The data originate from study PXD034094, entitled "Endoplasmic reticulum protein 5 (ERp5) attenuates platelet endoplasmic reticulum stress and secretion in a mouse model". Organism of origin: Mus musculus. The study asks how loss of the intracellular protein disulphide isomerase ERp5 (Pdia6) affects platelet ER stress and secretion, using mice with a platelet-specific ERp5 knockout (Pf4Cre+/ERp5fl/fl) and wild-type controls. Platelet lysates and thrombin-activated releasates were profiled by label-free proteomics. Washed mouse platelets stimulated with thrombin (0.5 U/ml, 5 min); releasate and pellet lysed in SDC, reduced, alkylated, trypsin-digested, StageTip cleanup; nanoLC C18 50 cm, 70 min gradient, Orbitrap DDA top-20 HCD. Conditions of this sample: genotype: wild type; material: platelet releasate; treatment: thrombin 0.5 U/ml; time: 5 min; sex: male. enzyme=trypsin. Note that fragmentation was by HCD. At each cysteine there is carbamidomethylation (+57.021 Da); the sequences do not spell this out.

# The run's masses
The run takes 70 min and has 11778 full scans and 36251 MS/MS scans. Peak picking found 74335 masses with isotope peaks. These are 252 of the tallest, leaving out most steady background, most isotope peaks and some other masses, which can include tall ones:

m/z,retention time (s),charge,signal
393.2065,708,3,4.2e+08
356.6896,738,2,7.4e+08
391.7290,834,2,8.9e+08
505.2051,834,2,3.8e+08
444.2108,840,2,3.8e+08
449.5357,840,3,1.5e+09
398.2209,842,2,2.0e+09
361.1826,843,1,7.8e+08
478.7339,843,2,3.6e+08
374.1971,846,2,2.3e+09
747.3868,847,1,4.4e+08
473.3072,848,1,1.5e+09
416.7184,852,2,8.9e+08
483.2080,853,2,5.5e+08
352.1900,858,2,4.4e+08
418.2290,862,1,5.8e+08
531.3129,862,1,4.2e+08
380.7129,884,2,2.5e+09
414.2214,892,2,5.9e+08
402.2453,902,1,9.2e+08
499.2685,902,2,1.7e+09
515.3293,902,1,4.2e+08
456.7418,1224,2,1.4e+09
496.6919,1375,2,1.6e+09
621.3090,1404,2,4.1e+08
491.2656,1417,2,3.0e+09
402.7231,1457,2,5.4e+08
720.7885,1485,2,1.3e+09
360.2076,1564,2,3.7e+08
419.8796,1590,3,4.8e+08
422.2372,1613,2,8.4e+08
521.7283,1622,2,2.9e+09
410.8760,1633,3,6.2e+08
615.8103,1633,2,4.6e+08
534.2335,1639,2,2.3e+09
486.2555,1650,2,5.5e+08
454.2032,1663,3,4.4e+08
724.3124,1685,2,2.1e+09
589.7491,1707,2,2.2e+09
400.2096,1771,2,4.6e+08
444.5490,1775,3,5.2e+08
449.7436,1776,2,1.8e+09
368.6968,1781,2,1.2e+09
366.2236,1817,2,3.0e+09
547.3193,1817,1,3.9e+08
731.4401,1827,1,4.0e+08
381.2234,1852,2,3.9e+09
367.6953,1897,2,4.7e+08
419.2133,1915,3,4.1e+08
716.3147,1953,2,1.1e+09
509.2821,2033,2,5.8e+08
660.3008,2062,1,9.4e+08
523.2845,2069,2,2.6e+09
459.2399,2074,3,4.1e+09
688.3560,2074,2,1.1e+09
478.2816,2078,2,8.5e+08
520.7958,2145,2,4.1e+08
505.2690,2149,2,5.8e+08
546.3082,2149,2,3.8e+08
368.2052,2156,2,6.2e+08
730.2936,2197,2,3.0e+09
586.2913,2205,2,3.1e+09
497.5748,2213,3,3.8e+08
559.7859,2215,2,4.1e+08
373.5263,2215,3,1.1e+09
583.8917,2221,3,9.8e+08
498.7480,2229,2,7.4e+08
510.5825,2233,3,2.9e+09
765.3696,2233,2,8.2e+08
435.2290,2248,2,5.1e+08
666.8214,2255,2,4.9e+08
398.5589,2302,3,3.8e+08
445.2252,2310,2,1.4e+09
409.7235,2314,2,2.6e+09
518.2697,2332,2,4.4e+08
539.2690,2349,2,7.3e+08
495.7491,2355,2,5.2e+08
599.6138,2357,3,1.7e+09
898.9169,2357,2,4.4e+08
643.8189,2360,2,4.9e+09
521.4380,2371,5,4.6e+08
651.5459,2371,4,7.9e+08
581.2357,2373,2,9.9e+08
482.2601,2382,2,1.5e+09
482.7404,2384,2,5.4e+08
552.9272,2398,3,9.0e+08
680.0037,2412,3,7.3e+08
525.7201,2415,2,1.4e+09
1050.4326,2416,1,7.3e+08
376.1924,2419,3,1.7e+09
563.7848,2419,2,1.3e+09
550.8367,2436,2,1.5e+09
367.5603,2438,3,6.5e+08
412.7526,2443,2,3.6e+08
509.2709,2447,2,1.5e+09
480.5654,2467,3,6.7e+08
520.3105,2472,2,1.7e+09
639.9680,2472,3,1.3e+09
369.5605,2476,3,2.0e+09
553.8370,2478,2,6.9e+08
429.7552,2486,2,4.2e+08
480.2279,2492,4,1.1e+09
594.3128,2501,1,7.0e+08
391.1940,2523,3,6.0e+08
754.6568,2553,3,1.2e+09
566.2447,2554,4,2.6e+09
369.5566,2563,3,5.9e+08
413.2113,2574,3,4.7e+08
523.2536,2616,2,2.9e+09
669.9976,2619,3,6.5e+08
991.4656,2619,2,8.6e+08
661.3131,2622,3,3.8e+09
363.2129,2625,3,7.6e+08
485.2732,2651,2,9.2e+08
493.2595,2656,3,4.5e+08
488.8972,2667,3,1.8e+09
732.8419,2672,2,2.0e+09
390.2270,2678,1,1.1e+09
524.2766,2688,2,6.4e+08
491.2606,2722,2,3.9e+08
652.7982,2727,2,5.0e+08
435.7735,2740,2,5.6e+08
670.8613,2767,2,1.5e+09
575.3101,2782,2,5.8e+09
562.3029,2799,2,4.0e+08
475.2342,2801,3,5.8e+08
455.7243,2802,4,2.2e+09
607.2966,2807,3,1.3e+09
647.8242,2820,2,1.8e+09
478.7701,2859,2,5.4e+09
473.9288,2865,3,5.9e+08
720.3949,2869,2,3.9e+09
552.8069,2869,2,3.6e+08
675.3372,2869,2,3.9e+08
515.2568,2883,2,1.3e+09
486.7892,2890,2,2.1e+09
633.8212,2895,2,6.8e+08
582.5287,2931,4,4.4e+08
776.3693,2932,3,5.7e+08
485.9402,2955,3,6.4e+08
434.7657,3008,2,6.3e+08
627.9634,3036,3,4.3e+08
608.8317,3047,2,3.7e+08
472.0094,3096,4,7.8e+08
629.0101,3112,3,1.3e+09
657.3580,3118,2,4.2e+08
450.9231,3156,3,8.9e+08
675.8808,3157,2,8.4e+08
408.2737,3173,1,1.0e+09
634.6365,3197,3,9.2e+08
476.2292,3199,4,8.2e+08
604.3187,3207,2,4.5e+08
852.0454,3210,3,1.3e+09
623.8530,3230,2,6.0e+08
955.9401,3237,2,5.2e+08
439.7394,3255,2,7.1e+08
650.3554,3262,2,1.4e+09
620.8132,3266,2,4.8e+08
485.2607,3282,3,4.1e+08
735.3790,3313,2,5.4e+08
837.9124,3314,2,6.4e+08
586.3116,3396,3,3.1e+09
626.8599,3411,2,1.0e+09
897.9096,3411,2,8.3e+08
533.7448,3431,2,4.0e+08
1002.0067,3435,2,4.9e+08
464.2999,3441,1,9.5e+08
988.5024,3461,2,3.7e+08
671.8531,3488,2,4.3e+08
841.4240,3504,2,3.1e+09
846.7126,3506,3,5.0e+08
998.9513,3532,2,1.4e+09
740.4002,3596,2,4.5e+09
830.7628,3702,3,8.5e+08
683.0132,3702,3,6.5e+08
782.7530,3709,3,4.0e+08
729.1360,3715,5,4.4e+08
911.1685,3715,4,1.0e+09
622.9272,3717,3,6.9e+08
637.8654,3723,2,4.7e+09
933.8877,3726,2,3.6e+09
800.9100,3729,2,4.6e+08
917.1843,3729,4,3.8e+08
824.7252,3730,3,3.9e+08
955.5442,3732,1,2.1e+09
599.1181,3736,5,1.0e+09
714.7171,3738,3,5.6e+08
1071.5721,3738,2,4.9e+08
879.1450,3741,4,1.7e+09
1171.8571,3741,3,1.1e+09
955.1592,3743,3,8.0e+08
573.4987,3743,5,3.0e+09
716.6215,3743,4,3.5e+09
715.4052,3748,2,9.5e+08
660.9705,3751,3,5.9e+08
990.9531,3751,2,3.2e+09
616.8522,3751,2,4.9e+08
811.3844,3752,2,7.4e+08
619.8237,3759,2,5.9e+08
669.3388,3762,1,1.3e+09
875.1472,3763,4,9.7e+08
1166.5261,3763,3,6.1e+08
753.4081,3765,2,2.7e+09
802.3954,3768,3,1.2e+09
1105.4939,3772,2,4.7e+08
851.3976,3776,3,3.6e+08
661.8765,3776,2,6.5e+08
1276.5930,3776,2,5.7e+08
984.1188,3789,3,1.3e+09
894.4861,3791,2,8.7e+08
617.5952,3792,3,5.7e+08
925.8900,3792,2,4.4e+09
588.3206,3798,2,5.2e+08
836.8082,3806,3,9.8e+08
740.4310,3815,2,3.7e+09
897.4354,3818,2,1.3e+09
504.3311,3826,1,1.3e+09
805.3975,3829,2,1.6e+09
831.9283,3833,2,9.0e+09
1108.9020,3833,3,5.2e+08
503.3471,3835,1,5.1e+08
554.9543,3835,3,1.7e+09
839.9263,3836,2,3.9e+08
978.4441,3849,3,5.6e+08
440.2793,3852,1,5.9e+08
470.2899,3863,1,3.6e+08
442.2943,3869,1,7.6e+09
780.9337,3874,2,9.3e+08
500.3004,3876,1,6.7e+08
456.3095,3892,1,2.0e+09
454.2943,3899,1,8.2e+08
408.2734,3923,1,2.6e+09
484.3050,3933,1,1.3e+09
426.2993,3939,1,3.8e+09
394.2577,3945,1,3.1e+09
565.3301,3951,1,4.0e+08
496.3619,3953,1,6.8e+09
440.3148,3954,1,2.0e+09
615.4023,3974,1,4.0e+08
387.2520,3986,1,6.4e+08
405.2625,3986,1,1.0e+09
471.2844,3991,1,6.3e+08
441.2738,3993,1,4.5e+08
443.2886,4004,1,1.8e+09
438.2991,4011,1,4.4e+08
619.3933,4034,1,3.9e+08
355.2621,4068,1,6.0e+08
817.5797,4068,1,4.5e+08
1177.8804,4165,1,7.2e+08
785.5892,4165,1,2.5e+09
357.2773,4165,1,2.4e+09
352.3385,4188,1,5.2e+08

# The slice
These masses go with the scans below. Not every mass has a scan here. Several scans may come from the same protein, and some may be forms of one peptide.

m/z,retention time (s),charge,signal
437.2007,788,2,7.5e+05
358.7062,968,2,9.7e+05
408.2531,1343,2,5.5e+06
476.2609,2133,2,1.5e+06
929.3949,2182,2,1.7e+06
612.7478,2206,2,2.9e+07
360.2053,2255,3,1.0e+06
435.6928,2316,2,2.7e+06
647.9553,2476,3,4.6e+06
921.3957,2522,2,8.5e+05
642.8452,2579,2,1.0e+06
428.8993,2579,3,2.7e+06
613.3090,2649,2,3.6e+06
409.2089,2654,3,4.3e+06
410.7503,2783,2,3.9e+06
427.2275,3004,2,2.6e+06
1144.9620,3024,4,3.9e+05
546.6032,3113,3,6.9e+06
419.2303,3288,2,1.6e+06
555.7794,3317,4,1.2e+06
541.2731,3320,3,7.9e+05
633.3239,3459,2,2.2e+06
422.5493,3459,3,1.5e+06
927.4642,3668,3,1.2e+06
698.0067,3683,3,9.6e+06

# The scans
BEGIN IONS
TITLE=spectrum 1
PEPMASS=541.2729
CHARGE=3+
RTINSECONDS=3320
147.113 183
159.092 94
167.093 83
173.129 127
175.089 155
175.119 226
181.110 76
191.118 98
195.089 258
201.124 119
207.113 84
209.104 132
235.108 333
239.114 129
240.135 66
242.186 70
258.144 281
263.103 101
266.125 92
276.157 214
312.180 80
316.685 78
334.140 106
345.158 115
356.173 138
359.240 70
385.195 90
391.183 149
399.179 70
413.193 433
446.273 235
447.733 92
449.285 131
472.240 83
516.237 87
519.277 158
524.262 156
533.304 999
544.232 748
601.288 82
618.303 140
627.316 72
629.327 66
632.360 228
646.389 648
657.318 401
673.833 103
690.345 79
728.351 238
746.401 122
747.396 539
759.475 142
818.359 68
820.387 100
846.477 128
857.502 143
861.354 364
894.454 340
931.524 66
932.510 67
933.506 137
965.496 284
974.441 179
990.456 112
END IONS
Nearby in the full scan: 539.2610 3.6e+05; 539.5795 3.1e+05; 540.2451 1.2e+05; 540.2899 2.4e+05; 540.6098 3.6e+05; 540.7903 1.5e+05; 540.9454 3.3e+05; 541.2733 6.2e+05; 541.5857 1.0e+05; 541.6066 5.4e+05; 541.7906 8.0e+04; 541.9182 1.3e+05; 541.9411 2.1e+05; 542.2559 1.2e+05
Labelled peaks: 147.113 [y1 +K] | 276.157 [y2 +E] | 391.183 [y3 +D] | 519.277 [y4 +K] | 632.360 [y5 +L] | 316.685 [y5²⁺] | 747.396 [y6 +D] | 894.454 [y7 +F] | 447.733 [y7²⁺] | 965.496 [y8 +A] | 195.089 [b2 +HG] | 266.125 [b3 +A] | 413.193 [b4 +F] | 544.232 [b5 +M] | 657.318 [b6 +L] | 728.351 [b7 +A] | 990.456 [b9 +FD] | 673.833 [b12²⁺ +LKD] | 258.144 [y2-H2O] | 167.093 [a2] | 516.237 [a5] | 629.327 [a6] | 235.108 [FD-CO internal] | 242.186 [LK internal] | 263.103 [FD internal] | 334.140 [AFD internal] | 472.240 [DLKD internal]
Proposed sequence: HGAFMLAFDLKDEK, probability 99%

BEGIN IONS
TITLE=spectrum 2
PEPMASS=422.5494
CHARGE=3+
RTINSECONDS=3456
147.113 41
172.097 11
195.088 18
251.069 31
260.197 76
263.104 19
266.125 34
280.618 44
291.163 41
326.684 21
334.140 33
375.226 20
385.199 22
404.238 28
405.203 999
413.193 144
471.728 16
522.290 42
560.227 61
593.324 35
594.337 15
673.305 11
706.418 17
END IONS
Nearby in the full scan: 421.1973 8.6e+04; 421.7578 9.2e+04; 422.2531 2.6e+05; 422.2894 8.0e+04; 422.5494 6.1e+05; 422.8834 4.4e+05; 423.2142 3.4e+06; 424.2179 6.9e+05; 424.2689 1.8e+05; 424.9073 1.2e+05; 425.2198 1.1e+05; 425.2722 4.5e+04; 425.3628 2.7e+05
Relative to scan 1, the neutral mass is about 356.17 Da lighter. Recurring here: that scan's b2, b3, b4 and y1.
Labelled peaks: 147.113 [y1 +K] | 260.197 [y2 +L] | 375.226 [y3 +D] | 522.290 [y4 +F] | 593.324 [y5 +A] | 706.418 [y6 +L] | 195.088 [b2 +HG] | 266.125 [b3 +A] | 413.193 [b4 +F] | 560.227 [b5 +M[Oxidation]] | 280.618 [b5²⁺] | 673.305 [b6 +L] | 385.199 [a4] | 334.140 [AFD internal]
Proposed sequence: HGAFM[Oxidation]LAFDLK, probability 99%

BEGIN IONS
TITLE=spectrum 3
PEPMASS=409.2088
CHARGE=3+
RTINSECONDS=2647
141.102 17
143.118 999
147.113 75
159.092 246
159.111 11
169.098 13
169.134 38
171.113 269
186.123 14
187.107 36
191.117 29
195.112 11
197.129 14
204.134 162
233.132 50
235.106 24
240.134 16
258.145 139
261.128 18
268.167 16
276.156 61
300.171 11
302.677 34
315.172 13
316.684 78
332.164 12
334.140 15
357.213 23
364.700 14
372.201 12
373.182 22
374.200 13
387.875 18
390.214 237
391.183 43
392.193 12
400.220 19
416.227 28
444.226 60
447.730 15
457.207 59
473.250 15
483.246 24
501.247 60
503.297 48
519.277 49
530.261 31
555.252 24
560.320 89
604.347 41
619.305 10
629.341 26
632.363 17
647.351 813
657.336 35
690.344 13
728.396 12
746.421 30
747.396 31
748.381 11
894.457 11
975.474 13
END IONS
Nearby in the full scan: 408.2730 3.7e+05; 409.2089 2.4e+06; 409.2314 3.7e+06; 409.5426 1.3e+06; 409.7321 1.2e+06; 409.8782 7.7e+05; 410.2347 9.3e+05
Relative to scan 1, this peptide measures about 396.19 Da lighter. Recurring here: that scan's y2, y3, y4, y5, y5²⁺, y6, y7 and y7²⁺. Moved by the same mass: that scan's b6 to 261.128 (b2 here), b7 to 332.164 (b3 here).
Labelled peaks: 147.113 [y1 +K] | 276.156 [y2 +E] | 391.183 [y3 +D] | 519.277 [y4 +K] | 632.363 [y5 +L] | 316.684 [y5²⁺] | 747.396 [y6 +D] | 374.200 [y6²⁺] | 894.457 [y7 +F] | 447.730 [y7²⁺] | 483.246 [y8²⁺ +A] | 261.128 [b2 +M[Oxidation]L] | 332.164 [b3 +A] | 258.145 [y2-H2O] | 197.129 [b2-CH4SO] | 268.167 [b3-CH4SO] | 530.261 [b5-CH4SO] | 233.132 [a2] | 387.875 [precursor-CH4SO³⁺]
Proposed sequence: M[Oxidation]LAFDLKDEK, probability 90%

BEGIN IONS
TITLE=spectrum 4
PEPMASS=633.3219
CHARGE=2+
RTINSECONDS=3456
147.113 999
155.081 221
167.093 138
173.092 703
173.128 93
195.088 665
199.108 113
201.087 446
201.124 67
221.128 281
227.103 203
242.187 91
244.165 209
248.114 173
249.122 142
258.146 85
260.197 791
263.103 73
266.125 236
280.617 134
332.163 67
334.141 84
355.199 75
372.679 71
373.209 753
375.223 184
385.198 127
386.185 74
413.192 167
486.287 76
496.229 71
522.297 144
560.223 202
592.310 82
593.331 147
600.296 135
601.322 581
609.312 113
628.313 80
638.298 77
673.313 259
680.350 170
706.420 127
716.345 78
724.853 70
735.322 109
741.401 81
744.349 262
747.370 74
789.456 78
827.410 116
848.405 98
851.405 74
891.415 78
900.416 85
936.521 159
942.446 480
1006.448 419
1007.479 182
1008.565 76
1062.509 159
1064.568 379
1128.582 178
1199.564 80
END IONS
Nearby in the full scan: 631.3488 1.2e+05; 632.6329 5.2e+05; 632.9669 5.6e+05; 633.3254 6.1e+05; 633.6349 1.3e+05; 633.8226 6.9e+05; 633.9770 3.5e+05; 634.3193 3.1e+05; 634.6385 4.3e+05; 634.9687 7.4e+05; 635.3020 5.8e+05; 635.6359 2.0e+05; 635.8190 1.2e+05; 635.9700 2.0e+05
Same neutral mass as scan 2, in a different charge state and at about the same time. The peaks in common include scan 2's b5²⁺, b6, y1, y2, y3, y4, y5 and y6.
Labelled peaks: 147.113 [y1 +K] | 260.197 [y2 +L] | 375.223 [y3 +D] | 522.297 [y4 +F] | 593.331 [y5 +A] | 706.420 [y6 +L] | 1128.582 [y10] | 195.088 [b2 +HG] | 266.125 [b3 +A] | 413.192 [b4 +F] | 560.223 [b5 +M[Oxidation]] | 280.617 [b5²⁺] | 673.313 [b6 +L] | 744.349 [b7 +A] | 372.679 [b7²⁺] | 891.415 [b8 +F] | 1006.448 [b9 +D] | 242.187 [y2-H2O] | 936.521 [y8-CH4SO] | 248.114 [b3-H2O] | 496.229 [b5-CH4SO] | 609.312 [b6-CH4SO] | 680.350 [b7-CH4SO] | 942.446 [b9-CH4SO] | 167.093 [a2] | 385.198 [a4] | 601.322 [precursor-CH4SO²⁺] | 263.103 [FD internal] | 332.163 [M[Oxidation]LA internal] | 334.141 [AFD internal]
Proposed sequence: HGAFM[Oxidation]LAFDLK, probability 99%

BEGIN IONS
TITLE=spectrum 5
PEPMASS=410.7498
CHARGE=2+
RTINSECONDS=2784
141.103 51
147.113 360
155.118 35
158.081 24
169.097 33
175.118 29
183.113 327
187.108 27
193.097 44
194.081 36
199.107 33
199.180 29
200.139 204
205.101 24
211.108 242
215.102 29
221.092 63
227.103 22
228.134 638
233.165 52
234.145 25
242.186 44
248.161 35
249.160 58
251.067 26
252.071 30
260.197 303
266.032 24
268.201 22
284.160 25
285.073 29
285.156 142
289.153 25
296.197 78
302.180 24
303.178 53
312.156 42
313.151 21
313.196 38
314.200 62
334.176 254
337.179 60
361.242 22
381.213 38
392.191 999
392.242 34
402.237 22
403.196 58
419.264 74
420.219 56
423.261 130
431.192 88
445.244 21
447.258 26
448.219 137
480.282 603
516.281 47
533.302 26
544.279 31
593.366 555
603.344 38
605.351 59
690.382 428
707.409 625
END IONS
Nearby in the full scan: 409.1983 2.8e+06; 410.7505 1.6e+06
Labelled peaks: 147.113 [y1 +K] | 260.197 [y2 +I] | 423.261 [y3 +Y] | 480.282 [y4 +G] | 593.366 [y5 +I] | 707.409 [y6 +N] | 228.134 [b2 +LN] | 242.186 [y2-H2O] | 690.382 [y6-NH3] | 211.108 [b2-NH3] | 381.213 [b4-NH3] | 544.279 [b5-NH3] | 200.139 [a2] | 402.237 [precursor-NH3²⁺] | 193.097 [GY-CO internal] | 221.092 [GY internal] | 285.156 [NIG internal] | 334.176 [IGY internal] | 447.258 [IGYI internal] | 448.219 [NIGY internal]
Proposed sequence: LNIGYIK, probability 99%

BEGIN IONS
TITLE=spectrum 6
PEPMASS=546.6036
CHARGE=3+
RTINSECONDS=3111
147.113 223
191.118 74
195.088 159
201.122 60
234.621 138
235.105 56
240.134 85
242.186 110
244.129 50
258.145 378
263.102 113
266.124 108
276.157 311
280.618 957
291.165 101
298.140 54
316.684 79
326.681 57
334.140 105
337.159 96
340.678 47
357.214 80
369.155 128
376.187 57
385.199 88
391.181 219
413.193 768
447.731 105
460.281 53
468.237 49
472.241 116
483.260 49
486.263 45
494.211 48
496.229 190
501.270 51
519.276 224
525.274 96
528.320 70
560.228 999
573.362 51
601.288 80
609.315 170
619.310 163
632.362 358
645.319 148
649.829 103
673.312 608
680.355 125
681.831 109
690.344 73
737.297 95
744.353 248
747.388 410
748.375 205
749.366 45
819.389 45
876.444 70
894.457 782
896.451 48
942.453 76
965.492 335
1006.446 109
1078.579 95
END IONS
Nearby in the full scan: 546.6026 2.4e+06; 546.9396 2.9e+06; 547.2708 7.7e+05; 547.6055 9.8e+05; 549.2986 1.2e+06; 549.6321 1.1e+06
Compared with scan 1, the neutral mass is about 15.99 Da heavier. Recurring here: that scan's y3, y4, y5, y5²⁺, y6, y7, y7²⁺ and y8. Shifted by that mass, divided by the ion's charge: that scan's b5 to 560.228, b6 to 673.312, b7 to 744.353, b9 to 1006.446, b12²⁺ to 681.831.
Labelled peaks: 147.113 [y1 +K] | 276.157 [y2 +E] | 391.181 [y3 +D] | 519.276 [y4 +K] | 632.362 [y5 +L] | 316.684 [y5²⁺] | 747.388 [y6 +D] | 894.457 [y7 +F] | 447.731 [y7²⁺] | 965.492 [y8 +A] | 1078.579 [y9 +L] | 195.088 [b2 +HG] | 266.124 [b3 +A] | 413.193 [b4 +F] | 560.228 [b5 +M[Oxidation]] | 280.618 [b5²⁺] | 673.312 [b6 +L] | 337.159 [b6²⁺] | 744.353 [b7 +A] | 1006.446 [b9 +FD] | 681.831 [b12²⁺ +LKD] | 258.145 [y2-H2O] | 501.270 [y4-H2O] | 876.444 [y7-H2O] | 496.229 [b5-CH4SO] | 609.315 [b6-CH4SO] | 680.355 [b7-CH4SO] | 942.453 [b9-CH4SO] | 385.199 [a4] | 645.319 [a6] | 525.274 [precursor-CH4SO³⁺] | 242.186 [LK internal] | 244.129 [KD internal] | 263.102 [FD internal] | 334.140 [AFD internal] | 357.214 [DLK internal] | 376.187 [FDL internal] | 472.241 [DLKD internal]
Proposed sequence: HGAFM[Oxidation]LAFDLKDEK, probability 99%

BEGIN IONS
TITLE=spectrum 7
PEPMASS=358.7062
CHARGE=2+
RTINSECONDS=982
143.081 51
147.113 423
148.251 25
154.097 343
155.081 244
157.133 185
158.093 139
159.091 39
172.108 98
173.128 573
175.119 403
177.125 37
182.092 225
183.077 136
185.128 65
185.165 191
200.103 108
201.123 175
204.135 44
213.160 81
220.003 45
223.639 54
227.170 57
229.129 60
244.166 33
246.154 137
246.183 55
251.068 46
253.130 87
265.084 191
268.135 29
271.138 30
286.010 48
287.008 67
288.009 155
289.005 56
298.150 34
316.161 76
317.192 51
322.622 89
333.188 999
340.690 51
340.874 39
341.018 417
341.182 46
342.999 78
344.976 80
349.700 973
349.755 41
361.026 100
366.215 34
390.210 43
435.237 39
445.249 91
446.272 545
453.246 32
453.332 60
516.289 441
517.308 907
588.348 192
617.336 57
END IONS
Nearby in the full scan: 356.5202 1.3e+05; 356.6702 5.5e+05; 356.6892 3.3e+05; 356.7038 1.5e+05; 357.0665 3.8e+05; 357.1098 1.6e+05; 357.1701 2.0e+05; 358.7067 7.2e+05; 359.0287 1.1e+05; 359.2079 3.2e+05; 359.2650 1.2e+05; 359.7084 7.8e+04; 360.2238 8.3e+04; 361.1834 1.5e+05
Labelled peaks: 175.119 [y1 +R] | 246.154 [y2 +A] | 333.188 [y3 +S] | 446.272 [y4 +L] | 223.639 [y4²⁺] | 517.308 [y5 +A] | 588.348 [y6 +A] | 200.103 [b2 +QA] | 271.138 [b3 +A] | 158.093 [y1-NH3] | 229.129 [y2-NH3] | 316.161 [y3-NH3] | 182.092 [b2-H2O] | 183.077 [b2-NH3] | 253.130 [b3-H2O] | 366.215 [b4-H2O] | 453.246 [b5-H2O] | 172.108 [a2] | 349.700 [precursor-H2O²⁺] | 143.081 [AA internal] | 157.133 [AL-CO internal] | 173.128 [LS-CO internal] | 185.128 [AL internal] | 201.123 [LS internal]
Proposed sequence: QAALSAR, probability 99%

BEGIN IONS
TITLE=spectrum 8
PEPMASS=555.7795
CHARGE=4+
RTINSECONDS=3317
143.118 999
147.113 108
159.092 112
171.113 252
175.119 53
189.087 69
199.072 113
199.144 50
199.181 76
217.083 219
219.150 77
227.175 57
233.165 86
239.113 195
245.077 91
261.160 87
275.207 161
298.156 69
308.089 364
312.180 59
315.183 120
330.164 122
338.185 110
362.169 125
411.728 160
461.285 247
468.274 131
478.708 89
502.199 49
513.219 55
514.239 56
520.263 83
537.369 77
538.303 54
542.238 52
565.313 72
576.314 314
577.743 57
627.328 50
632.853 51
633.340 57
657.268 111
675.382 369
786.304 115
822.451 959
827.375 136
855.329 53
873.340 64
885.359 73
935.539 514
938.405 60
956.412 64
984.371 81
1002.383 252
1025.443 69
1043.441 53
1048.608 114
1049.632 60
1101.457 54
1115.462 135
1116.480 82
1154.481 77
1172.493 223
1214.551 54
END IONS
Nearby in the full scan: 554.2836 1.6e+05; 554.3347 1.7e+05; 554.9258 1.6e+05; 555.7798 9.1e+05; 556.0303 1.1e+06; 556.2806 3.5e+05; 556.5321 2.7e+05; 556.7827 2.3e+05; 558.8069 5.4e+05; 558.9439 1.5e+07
Labelled peaks: 147.113 [y1 +K] | 275.207 [y2 +K] | 461.285 [y3 +W] | 576.314 [y4 +D] | 675.382 [y5 +V] | 822.451 [y6 +F] | 411.728 [y6²⁺] | 935.539 [y7 +I] | 468.274 [y7²⁺] | 1048.608 [y8 +I] | 632.853 [y10²⁺ +SE] | 171.113 [b2 +AV] | 565.313 [b6] | 827.375 [b8 +M[Oxidation]D] | 956.412 [b9 +E] | 478.708 [b9²⁺] | 1043.441 [b10 +S] | 1172.493 [b11 +E] | 938.405 [b9-H2O] | 1025.443 [b10-H2O] | 513.219 [b10-H2O²⁺] | 1154.481 [b11-H2O] | 577.743 [b11-H2O²⁺] | 143.118 [a2] | 189.087 [ES-CO internal] | 199.072 [ES-H2O internal] | 199.181 [II-CO internal] | 217.083 [ES internal] | 227.175 [II internal] | 233.165 [IF-CO internal] | 239.113 [TH internal] | 245.077 [DE internal] | 261.160 [IF internal] | 315.183 [WK internal] | 330.164 [SEI internal] | 362.169 [FVD internal] | 159.092 [imm(W)]
Proposed sequence: AVTHVGM[Oxidation]DESEIIFVDWKK, probability 99%

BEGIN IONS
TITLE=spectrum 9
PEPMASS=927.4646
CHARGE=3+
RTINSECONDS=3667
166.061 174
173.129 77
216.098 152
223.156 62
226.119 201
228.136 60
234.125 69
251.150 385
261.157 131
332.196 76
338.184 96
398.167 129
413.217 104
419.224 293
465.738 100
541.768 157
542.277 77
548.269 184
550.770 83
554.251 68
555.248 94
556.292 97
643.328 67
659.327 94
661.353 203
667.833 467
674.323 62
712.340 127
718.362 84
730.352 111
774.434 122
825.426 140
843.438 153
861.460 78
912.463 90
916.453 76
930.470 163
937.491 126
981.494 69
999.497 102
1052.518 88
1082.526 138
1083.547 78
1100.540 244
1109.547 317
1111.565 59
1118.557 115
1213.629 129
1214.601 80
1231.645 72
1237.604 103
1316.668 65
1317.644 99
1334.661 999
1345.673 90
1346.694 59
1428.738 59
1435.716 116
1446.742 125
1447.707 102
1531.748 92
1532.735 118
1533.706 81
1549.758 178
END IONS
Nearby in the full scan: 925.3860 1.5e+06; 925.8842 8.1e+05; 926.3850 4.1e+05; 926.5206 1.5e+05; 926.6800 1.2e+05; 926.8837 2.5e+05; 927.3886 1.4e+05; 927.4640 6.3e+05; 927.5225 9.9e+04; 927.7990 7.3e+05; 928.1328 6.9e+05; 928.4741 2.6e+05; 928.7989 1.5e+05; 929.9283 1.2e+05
Labelled peaks: 261.157 [y2 +NK] | 332.196 [y3 +A] | 419.224 [y4 +S] | 548.269 [y5 +E] | 661.353 [y6 +L] | 774.434 [y7 +L] | 937.491 [y8 +Y] | 1052.518 [y9 +D] | 1109.547 [y10 +G] | 1237.604 [y11 +Q] | 1334.661 [y12 +P] | 667.833 [y12²⁺] | 1435.716 [y13 +T] | 718.362 [y13²⁺] | 1549.758 [y14 +N] | 251.150 [b2 +IH] | 338.184 [b3 +S] | 556.292 [b5 +AF] | 643.328 [b6 +S] | 730.352 [b7 +S] | 843.438 [b8 +L] | 930.470 [b9 +S] | 465.738 [b9²⁺] | 1118.557 [b11 +ST] | 1231.645 [b12 +I] | 1345.673 [b13 +N] | 1446.742 [b14 +T] | 1317.644 [b25²⁺] | 1316.668 [y12-H2O] | 659.327 [y12-NH3²⁺] | 1531.748 [y14-H2O] | 1532.735 [y14-NH3] | 712.340 [b7-H2O] | 825.426 [b8-H2O] | 413.217 [b8-H2O²⁺] | 912.463 [b9-H2O] | 999.497 [b10-H2O] | 1100.540 [b11-H2O] | 550.770 [b11-H2O²⁺] | 1213.629 [b12-H2O] | 1428.738 [b14-H2O] | 223.156 [a2] | 216.098 [NT internal] | 226.119 [PQ internal] | 228.136 [IN internal] | 398.167 [PQGD internal]
Proposed sequence: IHSAFSSLSSTINTPQGDYLLESANK, probability 99%

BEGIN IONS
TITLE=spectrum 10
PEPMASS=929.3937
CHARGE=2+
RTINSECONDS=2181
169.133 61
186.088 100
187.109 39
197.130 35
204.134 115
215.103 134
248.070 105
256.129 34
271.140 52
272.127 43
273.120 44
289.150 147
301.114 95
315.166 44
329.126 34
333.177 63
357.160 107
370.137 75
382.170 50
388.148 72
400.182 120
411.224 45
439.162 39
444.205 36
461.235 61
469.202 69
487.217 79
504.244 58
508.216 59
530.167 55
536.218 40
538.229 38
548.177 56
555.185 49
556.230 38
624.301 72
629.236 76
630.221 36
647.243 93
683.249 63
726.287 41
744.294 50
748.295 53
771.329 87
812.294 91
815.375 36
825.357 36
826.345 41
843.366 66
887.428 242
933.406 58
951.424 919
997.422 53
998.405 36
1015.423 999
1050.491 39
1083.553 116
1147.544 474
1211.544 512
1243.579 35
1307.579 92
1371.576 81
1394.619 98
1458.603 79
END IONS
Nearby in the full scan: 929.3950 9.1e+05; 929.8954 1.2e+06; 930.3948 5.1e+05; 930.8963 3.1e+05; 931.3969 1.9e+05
Labelled peaks: 204.134 [y2 +GK] | 333.177 [y3 +E] | 461.235 [y4 +Q] | 624.301 [y5 +Y] | 771.329 [y6 +M[Oxidation]] | 1015.423 [y8 +PM[Oxidation]] | 508.216 [y8²⁺] | 1211.544 [y10 +PV] | 1371.576 [y11 +C] | 1458.603 [y12 +S] | 215.103 [b2 +VD] | 272.127 [b3 +G] | 400.182 [b4 +Q] | 487.217 [b5 +S] | 647.243 [b6 +C] | 744.294 [b7 +P] | 843.366 [b8 +V] | 315.166 [y3-H2O] | 444.205 [y4-NH3] | 951.424 [y8-CH4SO] | 997.422 [y8-H2O] | 998.405 [y8-NH3] | 1050.491 [y9-CH4SO] | 1147.544 [y10-CH4SO] | 1307.579 [y11-CH4SO] | 382.170 [b4-H2O] | 469.202 [b5-H2O] | 629.236 [b6-H2O] | 630.221 [b6-NH3] | 726.287 [b7-H2O] | 825.357 [b8-H2O] | 826.345 [b8-NH3] | 187.109 [a2] | 815.375 [a8] | 169.133 [PV-CO internal] | 186.088 [GQ internal] | 197.130 [PV internal] | 248.070 [SC internal] | 273.120 [GQS internal] | 301.114 [DGQ internal] | 357.160 [CPV internal] | 388.148 [DGQS internal] | 439.162 [M[Oxidation]YQ internal] | 683.249 [PM[Oxidation]M[Oxidation]YQ internal] | 812.294 [PM[Oxidation]M[Oxidation]YQE internal]
Proposed sequence: VDGQSCPVPM[Oxidation]M[Oxidation]YQEGK, probability 99%

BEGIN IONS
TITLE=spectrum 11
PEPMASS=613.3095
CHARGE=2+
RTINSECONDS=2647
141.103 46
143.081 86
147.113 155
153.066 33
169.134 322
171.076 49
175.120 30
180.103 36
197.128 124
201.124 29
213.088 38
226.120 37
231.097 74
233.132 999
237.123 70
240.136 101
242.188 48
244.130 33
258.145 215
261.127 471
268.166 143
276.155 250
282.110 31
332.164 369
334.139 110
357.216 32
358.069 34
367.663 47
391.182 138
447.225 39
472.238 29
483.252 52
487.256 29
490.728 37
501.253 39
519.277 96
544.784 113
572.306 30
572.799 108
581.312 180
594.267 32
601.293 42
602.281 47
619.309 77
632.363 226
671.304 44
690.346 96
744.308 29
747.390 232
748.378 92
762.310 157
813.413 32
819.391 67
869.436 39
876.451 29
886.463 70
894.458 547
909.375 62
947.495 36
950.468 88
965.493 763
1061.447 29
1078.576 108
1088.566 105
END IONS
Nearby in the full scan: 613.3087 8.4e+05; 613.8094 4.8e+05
The same neutral mass as scan 3, at another charge and at about the same time. Shared peaks include scan 3's y1, y2, y3, y4, y5, y6, y7 and y8²⁺.
Labelled peaks: 147.113 [y1 +K] | 276.155 [y2 +E] | 391.182 [y3 +D] | 519.277 [y4 +K] | 632.363 [y5 +L] | 747.390 [y6 +D] | 894.458 [y7 +F] | 965.493 [y8 +A] | 483.252 [y8²⁺] | 1078.576 [y9 +L] | 261.127 [b2 +M[Oxidation]L] | 332.164 [b3 +A] | 950.468 [b8] | 258.145 [y2-H2O] | 876.451 [y7-H2O] | 197.128 [b2-CH4SO] | 268.166 [b3-CH4SO] | 886.463 [b8-CH4SO] | 233.132 [a2] | 581.312 [precursor-CH4SO²⁺] | 242.188 [LK internal] | 244.130 [KD internal] | 334.139 [AFD internal] | 357.216 [DLK internal] | 447.225 [LAFD internal] | 472.238 [DLKD internal]
Proposed sequence: M[Oxidation]LAFDLKDEK, probability 99%

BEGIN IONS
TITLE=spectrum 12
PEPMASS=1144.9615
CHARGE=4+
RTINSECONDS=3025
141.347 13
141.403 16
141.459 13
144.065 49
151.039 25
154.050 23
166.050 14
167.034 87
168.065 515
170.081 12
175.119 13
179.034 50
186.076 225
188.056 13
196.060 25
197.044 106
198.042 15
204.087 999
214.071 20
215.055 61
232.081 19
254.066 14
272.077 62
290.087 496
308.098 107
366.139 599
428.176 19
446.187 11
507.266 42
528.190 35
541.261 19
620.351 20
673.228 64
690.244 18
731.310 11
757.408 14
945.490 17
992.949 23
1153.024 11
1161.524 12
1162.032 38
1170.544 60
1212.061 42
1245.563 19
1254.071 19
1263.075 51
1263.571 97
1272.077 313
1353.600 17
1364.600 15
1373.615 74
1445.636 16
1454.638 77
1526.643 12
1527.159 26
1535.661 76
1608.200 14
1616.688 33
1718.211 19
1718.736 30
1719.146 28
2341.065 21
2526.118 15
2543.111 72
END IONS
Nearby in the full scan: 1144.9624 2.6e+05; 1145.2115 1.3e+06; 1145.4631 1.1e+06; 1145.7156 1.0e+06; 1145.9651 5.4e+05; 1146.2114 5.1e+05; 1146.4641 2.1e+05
Labelled peaks: 175.119 [y1 +R] | 507.266 [y4 +GFQ] | 620.351 [y5 +L] | 757.408 [y6 +H] | 945.490 [y8 +ST] | 446.187 [b4] | 428.176 [b4-H2O] | 541.261 [b5-H2O] | 144.065 [oxonium HexNAc fragment] | 168.065 [oxonium HexNAc-2H2O] | 186.076 [oxonium HexNAc-H2O] | 204.087 [oxonium HexNAc] | 290.087 [oxonium NeuGc-H2O] | 308.098 [oxonium NeuGc] | 366.139 [oxonium HexHexNAc] | 528.190 [oxonium Hex2HexNAc] | 1170.544 [Y0²⁺] | 1272.077 [Y1²⁺] | 1373.615 [Y2²⁺] | 1454.638 [Y3²⁺] | 1535.661 [Y4²⁺] | 1616.688 [Y5²⁺]
Proposed sequence: ESQTIGDQCVYN[Glycan:HexNAc4Hex5NeuGc2]STHLGFQR, probability 90%

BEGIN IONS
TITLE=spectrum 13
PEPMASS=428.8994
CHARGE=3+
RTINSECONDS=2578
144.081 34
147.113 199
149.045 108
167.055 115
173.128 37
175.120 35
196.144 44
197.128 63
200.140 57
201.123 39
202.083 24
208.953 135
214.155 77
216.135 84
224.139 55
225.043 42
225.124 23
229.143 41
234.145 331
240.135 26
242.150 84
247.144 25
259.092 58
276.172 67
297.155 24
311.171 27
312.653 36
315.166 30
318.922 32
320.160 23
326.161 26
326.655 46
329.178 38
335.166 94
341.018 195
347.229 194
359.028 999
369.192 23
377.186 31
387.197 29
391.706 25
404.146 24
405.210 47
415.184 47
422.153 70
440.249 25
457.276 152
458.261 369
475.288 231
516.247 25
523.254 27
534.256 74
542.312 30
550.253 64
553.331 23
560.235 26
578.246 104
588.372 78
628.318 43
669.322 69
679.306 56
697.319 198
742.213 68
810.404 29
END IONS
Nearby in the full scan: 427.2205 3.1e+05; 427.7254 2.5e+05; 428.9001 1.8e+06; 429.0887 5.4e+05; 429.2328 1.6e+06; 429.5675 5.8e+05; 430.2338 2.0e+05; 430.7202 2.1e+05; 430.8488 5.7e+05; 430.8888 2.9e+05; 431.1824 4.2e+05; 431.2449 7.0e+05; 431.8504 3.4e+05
Labelled peaks: 147.113 [y1 +K] | 234.145 [y2 +S] | 347.229 [y3 +L] | 475.288 [y4 +Q] | 588.372 [y5 +I] | 276.172 [b2 +FK] | 405.210 [b3 +E] | 534.256 [b4 +E] | 697.319 [b5 +Y] | 810.404 [b6 +I] | 216.135 [y2-H2O] | 457.276 [y4-H2O] | 458.261 [y4-NH3] | 229.143 [y4-H2O²⁺] | 516.247 [b4-H2O] | 679.306 [b5-H2O] | 669.322 [a5] | 404.146 [EEY-H2O internal] | 422.153 [EEY internal] | 550.253 [KEEY internal]
Proposed sequence: FKEEYIQLSK, probability 99%

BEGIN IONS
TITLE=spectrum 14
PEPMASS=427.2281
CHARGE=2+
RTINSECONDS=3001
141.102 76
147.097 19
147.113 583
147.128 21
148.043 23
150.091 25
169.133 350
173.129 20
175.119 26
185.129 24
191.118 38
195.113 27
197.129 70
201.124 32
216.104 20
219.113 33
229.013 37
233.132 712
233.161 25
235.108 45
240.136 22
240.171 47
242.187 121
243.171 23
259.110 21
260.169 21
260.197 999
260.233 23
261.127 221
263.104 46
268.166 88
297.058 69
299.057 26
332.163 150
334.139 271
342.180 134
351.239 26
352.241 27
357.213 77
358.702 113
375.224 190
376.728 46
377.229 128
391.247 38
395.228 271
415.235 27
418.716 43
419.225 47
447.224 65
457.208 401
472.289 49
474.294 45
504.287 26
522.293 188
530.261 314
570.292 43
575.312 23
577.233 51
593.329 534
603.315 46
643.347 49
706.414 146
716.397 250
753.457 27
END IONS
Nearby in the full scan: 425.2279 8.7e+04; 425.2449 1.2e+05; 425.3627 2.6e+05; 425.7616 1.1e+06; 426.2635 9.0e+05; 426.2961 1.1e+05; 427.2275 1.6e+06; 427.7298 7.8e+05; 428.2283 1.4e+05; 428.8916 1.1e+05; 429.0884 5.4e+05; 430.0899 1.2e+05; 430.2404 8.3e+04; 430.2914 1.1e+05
Compared with scan 11, the neutral mass is about 372.16 Da lighter. The peaks in common include that scan's b2, b3 and y1. Moved by the same mass: scan 11's y5 to 260.197 (y2 here), y6 to 375.224 (y3 here), y7 to 522.293 (y4 here), y8 to 593.329 (y5 here), y9 to 706.414 (y6 here).
Labelled peaks: 147.113 [y1 +K] | 260.197 [y2 +L] | 375.224 [y3 +D] | 522.293 [y4 +F] | 593.329 [y5 +A] | 706.414 [y6 +L] | 261.127 [b2 +M[Oxidation]L] | 332.163 [b3 +A] | 242.187 [y2-H2O] | 243.171 [y2-NH3] | 357.213 [y3-H2O] | 504.287 [y4-H2O] | 197.129 [b2-CH4SO] | 268.166 [b3-CH4SO] | 415.235 [b4-CH4SO] | 530.261 [b5-CH4SO] | 643.347 [b6-CH4SO] | 233.132 [a2] | 395.228 [precursor-CH4SO²⁺] | 418.716 [precursor-NH3²⁺] | 185.129 [LA internal] | 191.118 [AF-CO internal] | 219.113 [AF internal] | 235.108 [FD-CO internal] | 263.104 [FD internal] | 334.139 [AFD internal] | 447.224 [LAFD internal]
Proposed sequence: M[Oxidation]LAFDLK, probability 99%

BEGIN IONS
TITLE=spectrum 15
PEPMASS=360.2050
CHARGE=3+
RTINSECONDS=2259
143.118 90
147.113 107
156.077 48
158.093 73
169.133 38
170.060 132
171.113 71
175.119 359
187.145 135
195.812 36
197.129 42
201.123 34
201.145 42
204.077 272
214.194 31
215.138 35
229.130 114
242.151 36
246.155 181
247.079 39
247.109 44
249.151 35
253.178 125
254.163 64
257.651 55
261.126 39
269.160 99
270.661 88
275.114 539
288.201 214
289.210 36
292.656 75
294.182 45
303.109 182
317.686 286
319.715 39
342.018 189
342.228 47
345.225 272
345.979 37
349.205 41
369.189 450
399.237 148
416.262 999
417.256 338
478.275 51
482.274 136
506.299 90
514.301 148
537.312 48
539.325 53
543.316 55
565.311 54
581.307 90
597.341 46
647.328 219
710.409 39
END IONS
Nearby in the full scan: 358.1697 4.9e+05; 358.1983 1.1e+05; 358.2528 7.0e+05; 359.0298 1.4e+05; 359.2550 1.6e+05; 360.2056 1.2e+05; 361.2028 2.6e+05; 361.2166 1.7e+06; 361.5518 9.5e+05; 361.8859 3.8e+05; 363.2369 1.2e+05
Labelled peaks: 175.119 [y1 +R] | 288.201 [y2 +L] | 514.301 [y4 +PE] | 257.651 [y4²⁺] | 597.341 [y5 +T[Dehydrated]] | 254.163 [b2 +RP] | 369.189 [b3 +D] | 482.274 [b4 +I] | 565.311 [b5 +T[Dehydrated]] | 158.093 [y1-NH3] | 399.237 [y3-H2O] | 537.312 [a5] | 294.182 [IT[Dehydrated]P internal]
Proposed sequence: RPDIT[Dehydrated]PELR, probability 90%

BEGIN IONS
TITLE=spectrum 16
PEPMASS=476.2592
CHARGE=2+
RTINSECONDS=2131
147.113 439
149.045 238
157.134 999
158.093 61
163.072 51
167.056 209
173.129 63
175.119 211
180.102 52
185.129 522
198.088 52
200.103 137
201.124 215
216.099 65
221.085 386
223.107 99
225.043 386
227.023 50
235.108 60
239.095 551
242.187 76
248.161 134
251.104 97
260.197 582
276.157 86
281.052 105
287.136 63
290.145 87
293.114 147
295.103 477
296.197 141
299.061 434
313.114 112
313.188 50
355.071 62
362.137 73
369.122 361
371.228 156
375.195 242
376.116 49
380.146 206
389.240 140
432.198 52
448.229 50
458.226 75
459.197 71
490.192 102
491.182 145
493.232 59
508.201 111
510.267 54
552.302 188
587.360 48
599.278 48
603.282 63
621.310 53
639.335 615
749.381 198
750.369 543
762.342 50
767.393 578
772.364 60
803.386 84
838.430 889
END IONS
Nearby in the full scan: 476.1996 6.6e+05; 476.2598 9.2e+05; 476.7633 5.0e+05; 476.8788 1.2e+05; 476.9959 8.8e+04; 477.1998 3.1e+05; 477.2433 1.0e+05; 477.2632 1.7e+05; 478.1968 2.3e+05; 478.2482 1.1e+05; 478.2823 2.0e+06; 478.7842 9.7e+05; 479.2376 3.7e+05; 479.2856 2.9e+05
Labelled peaks: 147.113 [y1 +K] | 260.197 [y2 +L] | 389.240 [y3 +E] | 552.302 [y4 +Y] | 639.335 [y5 +S] | 767.393 [y6 +Q] | 838.430 [y7 +A] | 185.129 [b2 +LA] | 313.188 [b3 +Q] | 242.187 [y2-H2O] | 371.228 [y3-H2O] | 749.381 [y6-H2O] | 750.369 [y6-NH3] | 375.195 [y6-H2O²⁺] | 157.134 [a2] | 198.088 [QS-H2O internal] | 200.103 [AQ internal] | 216.099 [QS internal] | 223.107 [SY-CO internal] | 251.104 [SY internal] | 287.136 [AQS internal] | 293.114 [YE internal] | 362.137 [SYE-H2O internal] | 380.146 [SYE internal] | 493.232 [SYEL internal] | 508.201 [QSYE internal]
Proposed sequence: LAQSYELK, probability 99%

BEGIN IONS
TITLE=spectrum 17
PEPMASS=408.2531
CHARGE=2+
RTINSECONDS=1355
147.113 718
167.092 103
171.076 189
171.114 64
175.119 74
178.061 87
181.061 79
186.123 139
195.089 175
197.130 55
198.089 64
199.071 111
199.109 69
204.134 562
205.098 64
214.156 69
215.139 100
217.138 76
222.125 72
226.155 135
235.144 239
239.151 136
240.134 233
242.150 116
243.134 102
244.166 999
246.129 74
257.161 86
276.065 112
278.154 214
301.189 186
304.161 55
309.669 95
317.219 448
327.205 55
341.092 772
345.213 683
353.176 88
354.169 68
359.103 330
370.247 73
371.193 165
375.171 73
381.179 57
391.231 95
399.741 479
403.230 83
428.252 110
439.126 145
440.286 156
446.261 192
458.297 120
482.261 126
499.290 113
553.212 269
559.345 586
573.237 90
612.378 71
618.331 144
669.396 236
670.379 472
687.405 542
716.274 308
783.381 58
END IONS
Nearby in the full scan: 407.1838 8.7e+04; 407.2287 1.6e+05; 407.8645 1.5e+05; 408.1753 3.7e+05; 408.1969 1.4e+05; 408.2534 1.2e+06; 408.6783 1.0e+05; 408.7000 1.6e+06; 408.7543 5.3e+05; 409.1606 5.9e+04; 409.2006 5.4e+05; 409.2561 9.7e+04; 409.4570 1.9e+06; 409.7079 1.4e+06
Labelled peaks: 147.113 [y1 +K] | 204.134 [y2 +G] | 317.219 [y3 +L] | 446.261 [y4 +E] | 559.345 [y5 +L] | 687.405 [y6 +Q] | 257.161 [b2 +KQ] | 370.247 [b3 +L] | 499.290 [b4 +E] | 612.378 [b5 +L] | 669.396 [b6 +G] | 186.123 [y2-H2O] | 428.252 [y4-H2O] | 670.379 [y6-NH3] | 239.151 [b2-H2O] | 240.134 [b2-NH3] | 482.261 [b4-NH3] | 399.741 [precursor-NH3²⁺] | 171.114 [LG internal] | 214.156 [QL-CO internal] | 215.139 [LE-CO internal] | 242.150 [QL internal] | 243.134 [LE internal] | 371.193 [QLE internal]
Proposed sequence: KQLELGK, probability 99%

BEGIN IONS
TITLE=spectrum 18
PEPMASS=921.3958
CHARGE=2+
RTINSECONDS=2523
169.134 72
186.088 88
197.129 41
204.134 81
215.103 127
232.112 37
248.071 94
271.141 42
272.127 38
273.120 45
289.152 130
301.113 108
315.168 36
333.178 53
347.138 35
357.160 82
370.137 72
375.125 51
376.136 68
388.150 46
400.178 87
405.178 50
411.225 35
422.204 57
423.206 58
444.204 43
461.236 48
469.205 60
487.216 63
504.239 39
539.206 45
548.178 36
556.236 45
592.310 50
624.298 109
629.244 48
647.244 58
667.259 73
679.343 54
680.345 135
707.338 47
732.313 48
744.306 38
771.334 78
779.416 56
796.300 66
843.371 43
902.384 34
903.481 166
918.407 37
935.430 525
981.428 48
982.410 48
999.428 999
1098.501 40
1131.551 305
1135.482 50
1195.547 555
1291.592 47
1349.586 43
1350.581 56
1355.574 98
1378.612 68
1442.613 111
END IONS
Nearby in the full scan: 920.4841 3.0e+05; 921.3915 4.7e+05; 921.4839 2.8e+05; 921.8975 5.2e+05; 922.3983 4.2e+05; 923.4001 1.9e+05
Compared with scan 10, the neutral mass is about 16.00 Da lighter. Recurring here: scan 10's b6, b7, b8, y2, y3, y4, y5 and y6. Shifted by that mass: scan 10's y8 to 999.428, y10 to 1195.547, y11 to 1355.574, y12 to 1442.613.
Labelled peaks: 204.134 [y2 +GK] | 333.178 [y3 +E] | 461.236 [y4 +Q] | 624.298 [y5 +Y] | 771.334 [y6 +M[Oxidation]] | 902.384 [y7 +M] | 999.428 [y8 +P] | 1098.501 [y9 +V] | 1195.547 [y10 +P] | 1355.574 [y11 +C] | 1442.613 [y12 +S] | 215.103 [b2 +VD] | 272.127 [b3 +G] | 400.178 [b4 +Q] | 487.216 [b5 +S] | 647.244 [b6 +C] | 744.306 [b7 +P] | 843.371 [b8 +V] | 315.168 [y3-H2O] | 444.204 [y4-NH3] | 707.338 [y6-CH4SO] | 935.430 [y8-CH4SO] | 981.428 [y8-H2O] | 982.410 [y8-NH3] | 1131.551 [y10-CH4SO] | 1378.612 [y12-CH4SO] | 469.205 [b5-H2O] | 629.244 [b6-H2O] | 169.134 [PV-CO internal] | 186.088 [GQ internal] | 197.129 [PV internal] | 248.071 [SC internal] | 273.120 [GQS internal] | 301.113 [DGQ internal] | 357.160 [CPV internal] | 376.136 [PMM[Oxidation] internal] | 667.259 [PMM[Oxidation]YQ internal] | 796.300 [PMM[Oxidation]YQE internal]
Proposed sequence: VDGQSCPVPMM[Oxidation]YQEGK, probability 95%

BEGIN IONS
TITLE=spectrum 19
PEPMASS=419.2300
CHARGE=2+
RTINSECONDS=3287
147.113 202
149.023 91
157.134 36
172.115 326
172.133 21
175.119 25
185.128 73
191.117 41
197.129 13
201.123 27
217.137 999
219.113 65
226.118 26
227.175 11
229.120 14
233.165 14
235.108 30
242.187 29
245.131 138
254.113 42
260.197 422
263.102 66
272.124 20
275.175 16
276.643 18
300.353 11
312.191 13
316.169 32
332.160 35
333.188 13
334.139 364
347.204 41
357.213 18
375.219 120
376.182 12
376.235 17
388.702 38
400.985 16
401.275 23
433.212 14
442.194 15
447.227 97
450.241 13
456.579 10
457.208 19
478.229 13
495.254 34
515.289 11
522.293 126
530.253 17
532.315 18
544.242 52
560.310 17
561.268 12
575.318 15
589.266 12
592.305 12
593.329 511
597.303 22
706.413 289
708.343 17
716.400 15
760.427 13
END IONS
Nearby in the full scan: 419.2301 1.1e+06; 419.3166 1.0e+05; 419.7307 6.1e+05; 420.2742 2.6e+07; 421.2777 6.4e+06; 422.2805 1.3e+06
Compared with scan 14, this peptide measures about 16.00 Da lighter. Recurring here: that scan's y1, y2, y4, y5 and y6. Shifted by that mass: that scan's b2 to 245.131, b3 to 316.169.
Labelled peaks: 147.113 [y1 +K] | 260.197 [y2 +L] | 522.293 [y4 +FD] | 593.329 [y5 +A] | 706.413 [y6 +L] | 245.131 [b2 +ML] | 316.169 [b3 +A] | 242.187 [y2-H2O] | 357.213 [y3-H2O] | 575.318 [y5-H2O] | 217.137 [a2] | 157.134 [LA-CO internal] | 185.128 [LA internal] | 191.117 [AF-CO internal] | 201.123 [DL-CO internal] | 219.113 [AF internal] | 229.120 [DL internal] | 235.108 [FD-CO internal] | 263.102 [FD internal] | 334.139 [AFD internal] | 447.227 [LAFD internal]
Proposed sequence: MLAFDLK, probability 99%

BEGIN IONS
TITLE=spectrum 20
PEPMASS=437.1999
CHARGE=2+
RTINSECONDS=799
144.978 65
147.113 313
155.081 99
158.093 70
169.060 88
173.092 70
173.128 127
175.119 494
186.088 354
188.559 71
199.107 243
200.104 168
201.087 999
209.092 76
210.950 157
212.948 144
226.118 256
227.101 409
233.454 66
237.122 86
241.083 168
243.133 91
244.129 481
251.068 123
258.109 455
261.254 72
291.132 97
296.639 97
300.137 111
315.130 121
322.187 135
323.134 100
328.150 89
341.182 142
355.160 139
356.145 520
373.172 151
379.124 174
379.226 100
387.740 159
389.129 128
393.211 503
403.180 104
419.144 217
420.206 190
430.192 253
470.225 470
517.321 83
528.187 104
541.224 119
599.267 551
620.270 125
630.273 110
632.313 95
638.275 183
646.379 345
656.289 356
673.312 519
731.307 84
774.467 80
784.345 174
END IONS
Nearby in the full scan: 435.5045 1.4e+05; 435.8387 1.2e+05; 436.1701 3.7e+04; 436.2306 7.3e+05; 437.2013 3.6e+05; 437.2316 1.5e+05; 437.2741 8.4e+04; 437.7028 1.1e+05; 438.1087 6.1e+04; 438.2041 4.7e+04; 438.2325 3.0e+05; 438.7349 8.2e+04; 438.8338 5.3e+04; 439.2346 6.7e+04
Labelled peaks: 630.273 [y6] | 244.129 [b2 +KD] | 341.182 [b3 +P] | 470.225 [b4 +E] | 599.267 [b5 +E] | 300.137 [b5²⁺] | 656.289 [b6 +G] | 784.345 [b7 +Q] | 200.104 [y2-H2O] | 201.087 [y2-NH3] | 258.109 [y3-NH3] | 226.118 [b2-H2O] | 227.101 [b2-NH3] | 291.132 [b5-H2O²⁺] | 638.275 [b6-H2O] | 315.130 [EGQ internal] | 356.145 [PEE internal] | 541.224 [PEEGQ internal]
Proposed sequence: KDPEEGQA, probability 98%

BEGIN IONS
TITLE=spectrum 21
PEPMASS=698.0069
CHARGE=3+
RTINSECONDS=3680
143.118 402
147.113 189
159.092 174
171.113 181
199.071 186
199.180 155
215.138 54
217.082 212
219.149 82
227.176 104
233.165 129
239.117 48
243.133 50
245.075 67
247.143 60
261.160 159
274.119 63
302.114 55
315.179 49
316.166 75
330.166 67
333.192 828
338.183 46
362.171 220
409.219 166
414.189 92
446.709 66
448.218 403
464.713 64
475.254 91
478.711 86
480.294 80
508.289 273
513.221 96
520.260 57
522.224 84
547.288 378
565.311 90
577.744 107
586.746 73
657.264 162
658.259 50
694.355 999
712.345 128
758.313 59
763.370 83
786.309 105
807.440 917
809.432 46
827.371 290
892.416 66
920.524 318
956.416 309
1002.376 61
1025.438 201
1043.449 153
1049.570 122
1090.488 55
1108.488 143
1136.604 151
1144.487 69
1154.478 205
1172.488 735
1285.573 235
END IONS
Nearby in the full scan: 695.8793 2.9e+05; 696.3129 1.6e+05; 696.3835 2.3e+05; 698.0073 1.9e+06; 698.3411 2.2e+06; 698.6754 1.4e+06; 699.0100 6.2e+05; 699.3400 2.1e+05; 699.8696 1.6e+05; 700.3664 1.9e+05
Compared with scan 8, this peptide measures about 128.09 Da lighter. The peaks in common include scan 8's b2, b6, b8, b9, b9²⁺, b10, b11 and y1. Shifted by that mass: that scan's y3 to 333.192 (y2 here), y4 to 448.218 (y3 here), y5 to 547.288 (y4 here), y6 to 694.355 (y5 here), y7 to 807.440 (y6 here).
Labelled peaks: 147.113 [y1 +K] | 333.192 [y2 +W] | 448.218 [y3 +D] | 547.288 [y4 +V] | 694.355 [y5 +F] | 807.440 [y6 +I] | 920.524 [y7 +I] | 1049.570 [y8 +E] | 1136.604 [y9 +S] | 171.113 [b2 +AV] | 409.219 [b4 +TH] | 508.289 [b5 +V] | 565.311 [b6 +G] | 712.345 [b7 +M[Oxidation]] | 827.371 [b8 +D] | 414.189 [b8²⁺] | 956.416 [b9 +E] | 478.711 [b9²⁺] | 1043.449 [b10 +S] | 522.224 [b10²⁺] | 1172.488 [b11 +E] | 586.746 [b11²⁺] | 1285.573 [b12 +I] | 315.179 [y2-H2O] | 316.166 [y2-NH3] | 763.370 [b8-CH4SO] | 892.416 [b9-CH4SO] | 1025.438 [b10-H2O] | 513.221 [b10-H2O²⁺] | 1108.488 [b11-CH4SO] | 1154.478 [b11-H2O] | 577.744 [b11-H2O²⁺] | 143.118 [a2] | 480.294 [a5] | 1144.487 [a11] | 199.071 [ES-H2O internal] | 199.180 [II-CO internal] | 215.138 [EI-CO internal] | 217.082 [ES internal] | 219.149 [FV-CO internal] | 227.176 [II internal] | 233.165 [IF-CO internal] | 243.133 [EI internal] | 245.075 [DE internal] | 247.143 [FV internal] | 261.160 [IF internal] | 274.119 [DW-CO internal] | 302.114 [DW internal] | 330.166 [SEI internal] | 338.183 [VTH internal] | 362.171 [FVD internal] | 475.254 [IFVD internal] | 159.092 [imm(W)]
Proposed sequence: AVTHVGM[Oxidation]DESEIIFVDWK, probability 99%

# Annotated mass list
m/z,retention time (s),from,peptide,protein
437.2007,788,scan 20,KDPEEGQA,Orm1 (or a close relative)
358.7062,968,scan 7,QAALSAR,Gpx3
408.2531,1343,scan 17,KQLELGK,Orm1
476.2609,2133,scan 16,LAQSYELK,Serpinb2
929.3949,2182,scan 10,VDGQSCPVPM[Oxidation]M[Oxidation]YQEGK,Serpinc1
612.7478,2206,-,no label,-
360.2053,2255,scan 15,RPDIT[Dehydrated]PELR,Orm1 (or a close relative)
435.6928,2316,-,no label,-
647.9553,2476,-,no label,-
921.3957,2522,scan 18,VDGQSCPVPMM[Oxidation]YQEGK,Serpinc1
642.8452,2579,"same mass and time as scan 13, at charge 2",FKEEYIQLSK,Serpinb2
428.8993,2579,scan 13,FKEEYIQLSK,Serpinb2
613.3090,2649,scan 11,M[Oxidation]LAFDLKDEK,Orm1 (or a close relative)
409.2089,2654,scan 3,M[Oxidation]LAFDLKDEK,Orm1 (or a close relative)
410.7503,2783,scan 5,LNIGYIK,Serpinb2
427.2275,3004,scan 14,M[Oxidation]LAFDLK,Orm1 (or a close relative)
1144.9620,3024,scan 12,ESQTIGDQCVYN[Glycan:HexNAc4Hex5NeuGc2]STHLGFQR,Orm1
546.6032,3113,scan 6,HGAFM[Oxidation]LAFDLKDEK,Orm1 (or a close relative)
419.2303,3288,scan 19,MLAFDLK,Orm1 (or a close relative)
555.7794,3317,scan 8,AVTHVGM[Oxidation]DESEIIFVDWKK,Orm1 (or a close relative)
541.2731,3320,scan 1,HGAFMLAFDLKDEK,Orm1 (or a close relative)
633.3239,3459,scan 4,HGAFM[Oxidation]LAFDLK,Orm1 (or a close relative)
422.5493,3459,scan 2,HGAFM[Oxidation]LAFDLK,Orm1 (or a close relative)
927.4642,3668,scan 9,IHSAFSSLSSTINTPQGDYLLESANK,Serpinb2
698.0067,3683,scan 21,AVTHVGM[Oxidation]DESEIIFVDWK,Orm1 (or a close relative)

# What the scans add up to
- Scans 1, 2, 3, 4, 6, 8, 11, 12, 14, 15, 17, 19, 20 and 21: 10 peptides of Alpha-1-acid glycoprotein 1 (Orm1, Q60590). These scans cover residues 83-102, 126-139, 149-157, 163-181, 190-196 and 200-207 of its 207 residues. 8 of the peptides could also come from a close relative.
- Scans 5, 9, 13 and 16: 4 peptides of Plasminogen activator inhibitor 2, macrophage (Serpinb2, P12388). These scans cover residues 103-128, 137-146, 241-247 and 314-321 of its 415 residues.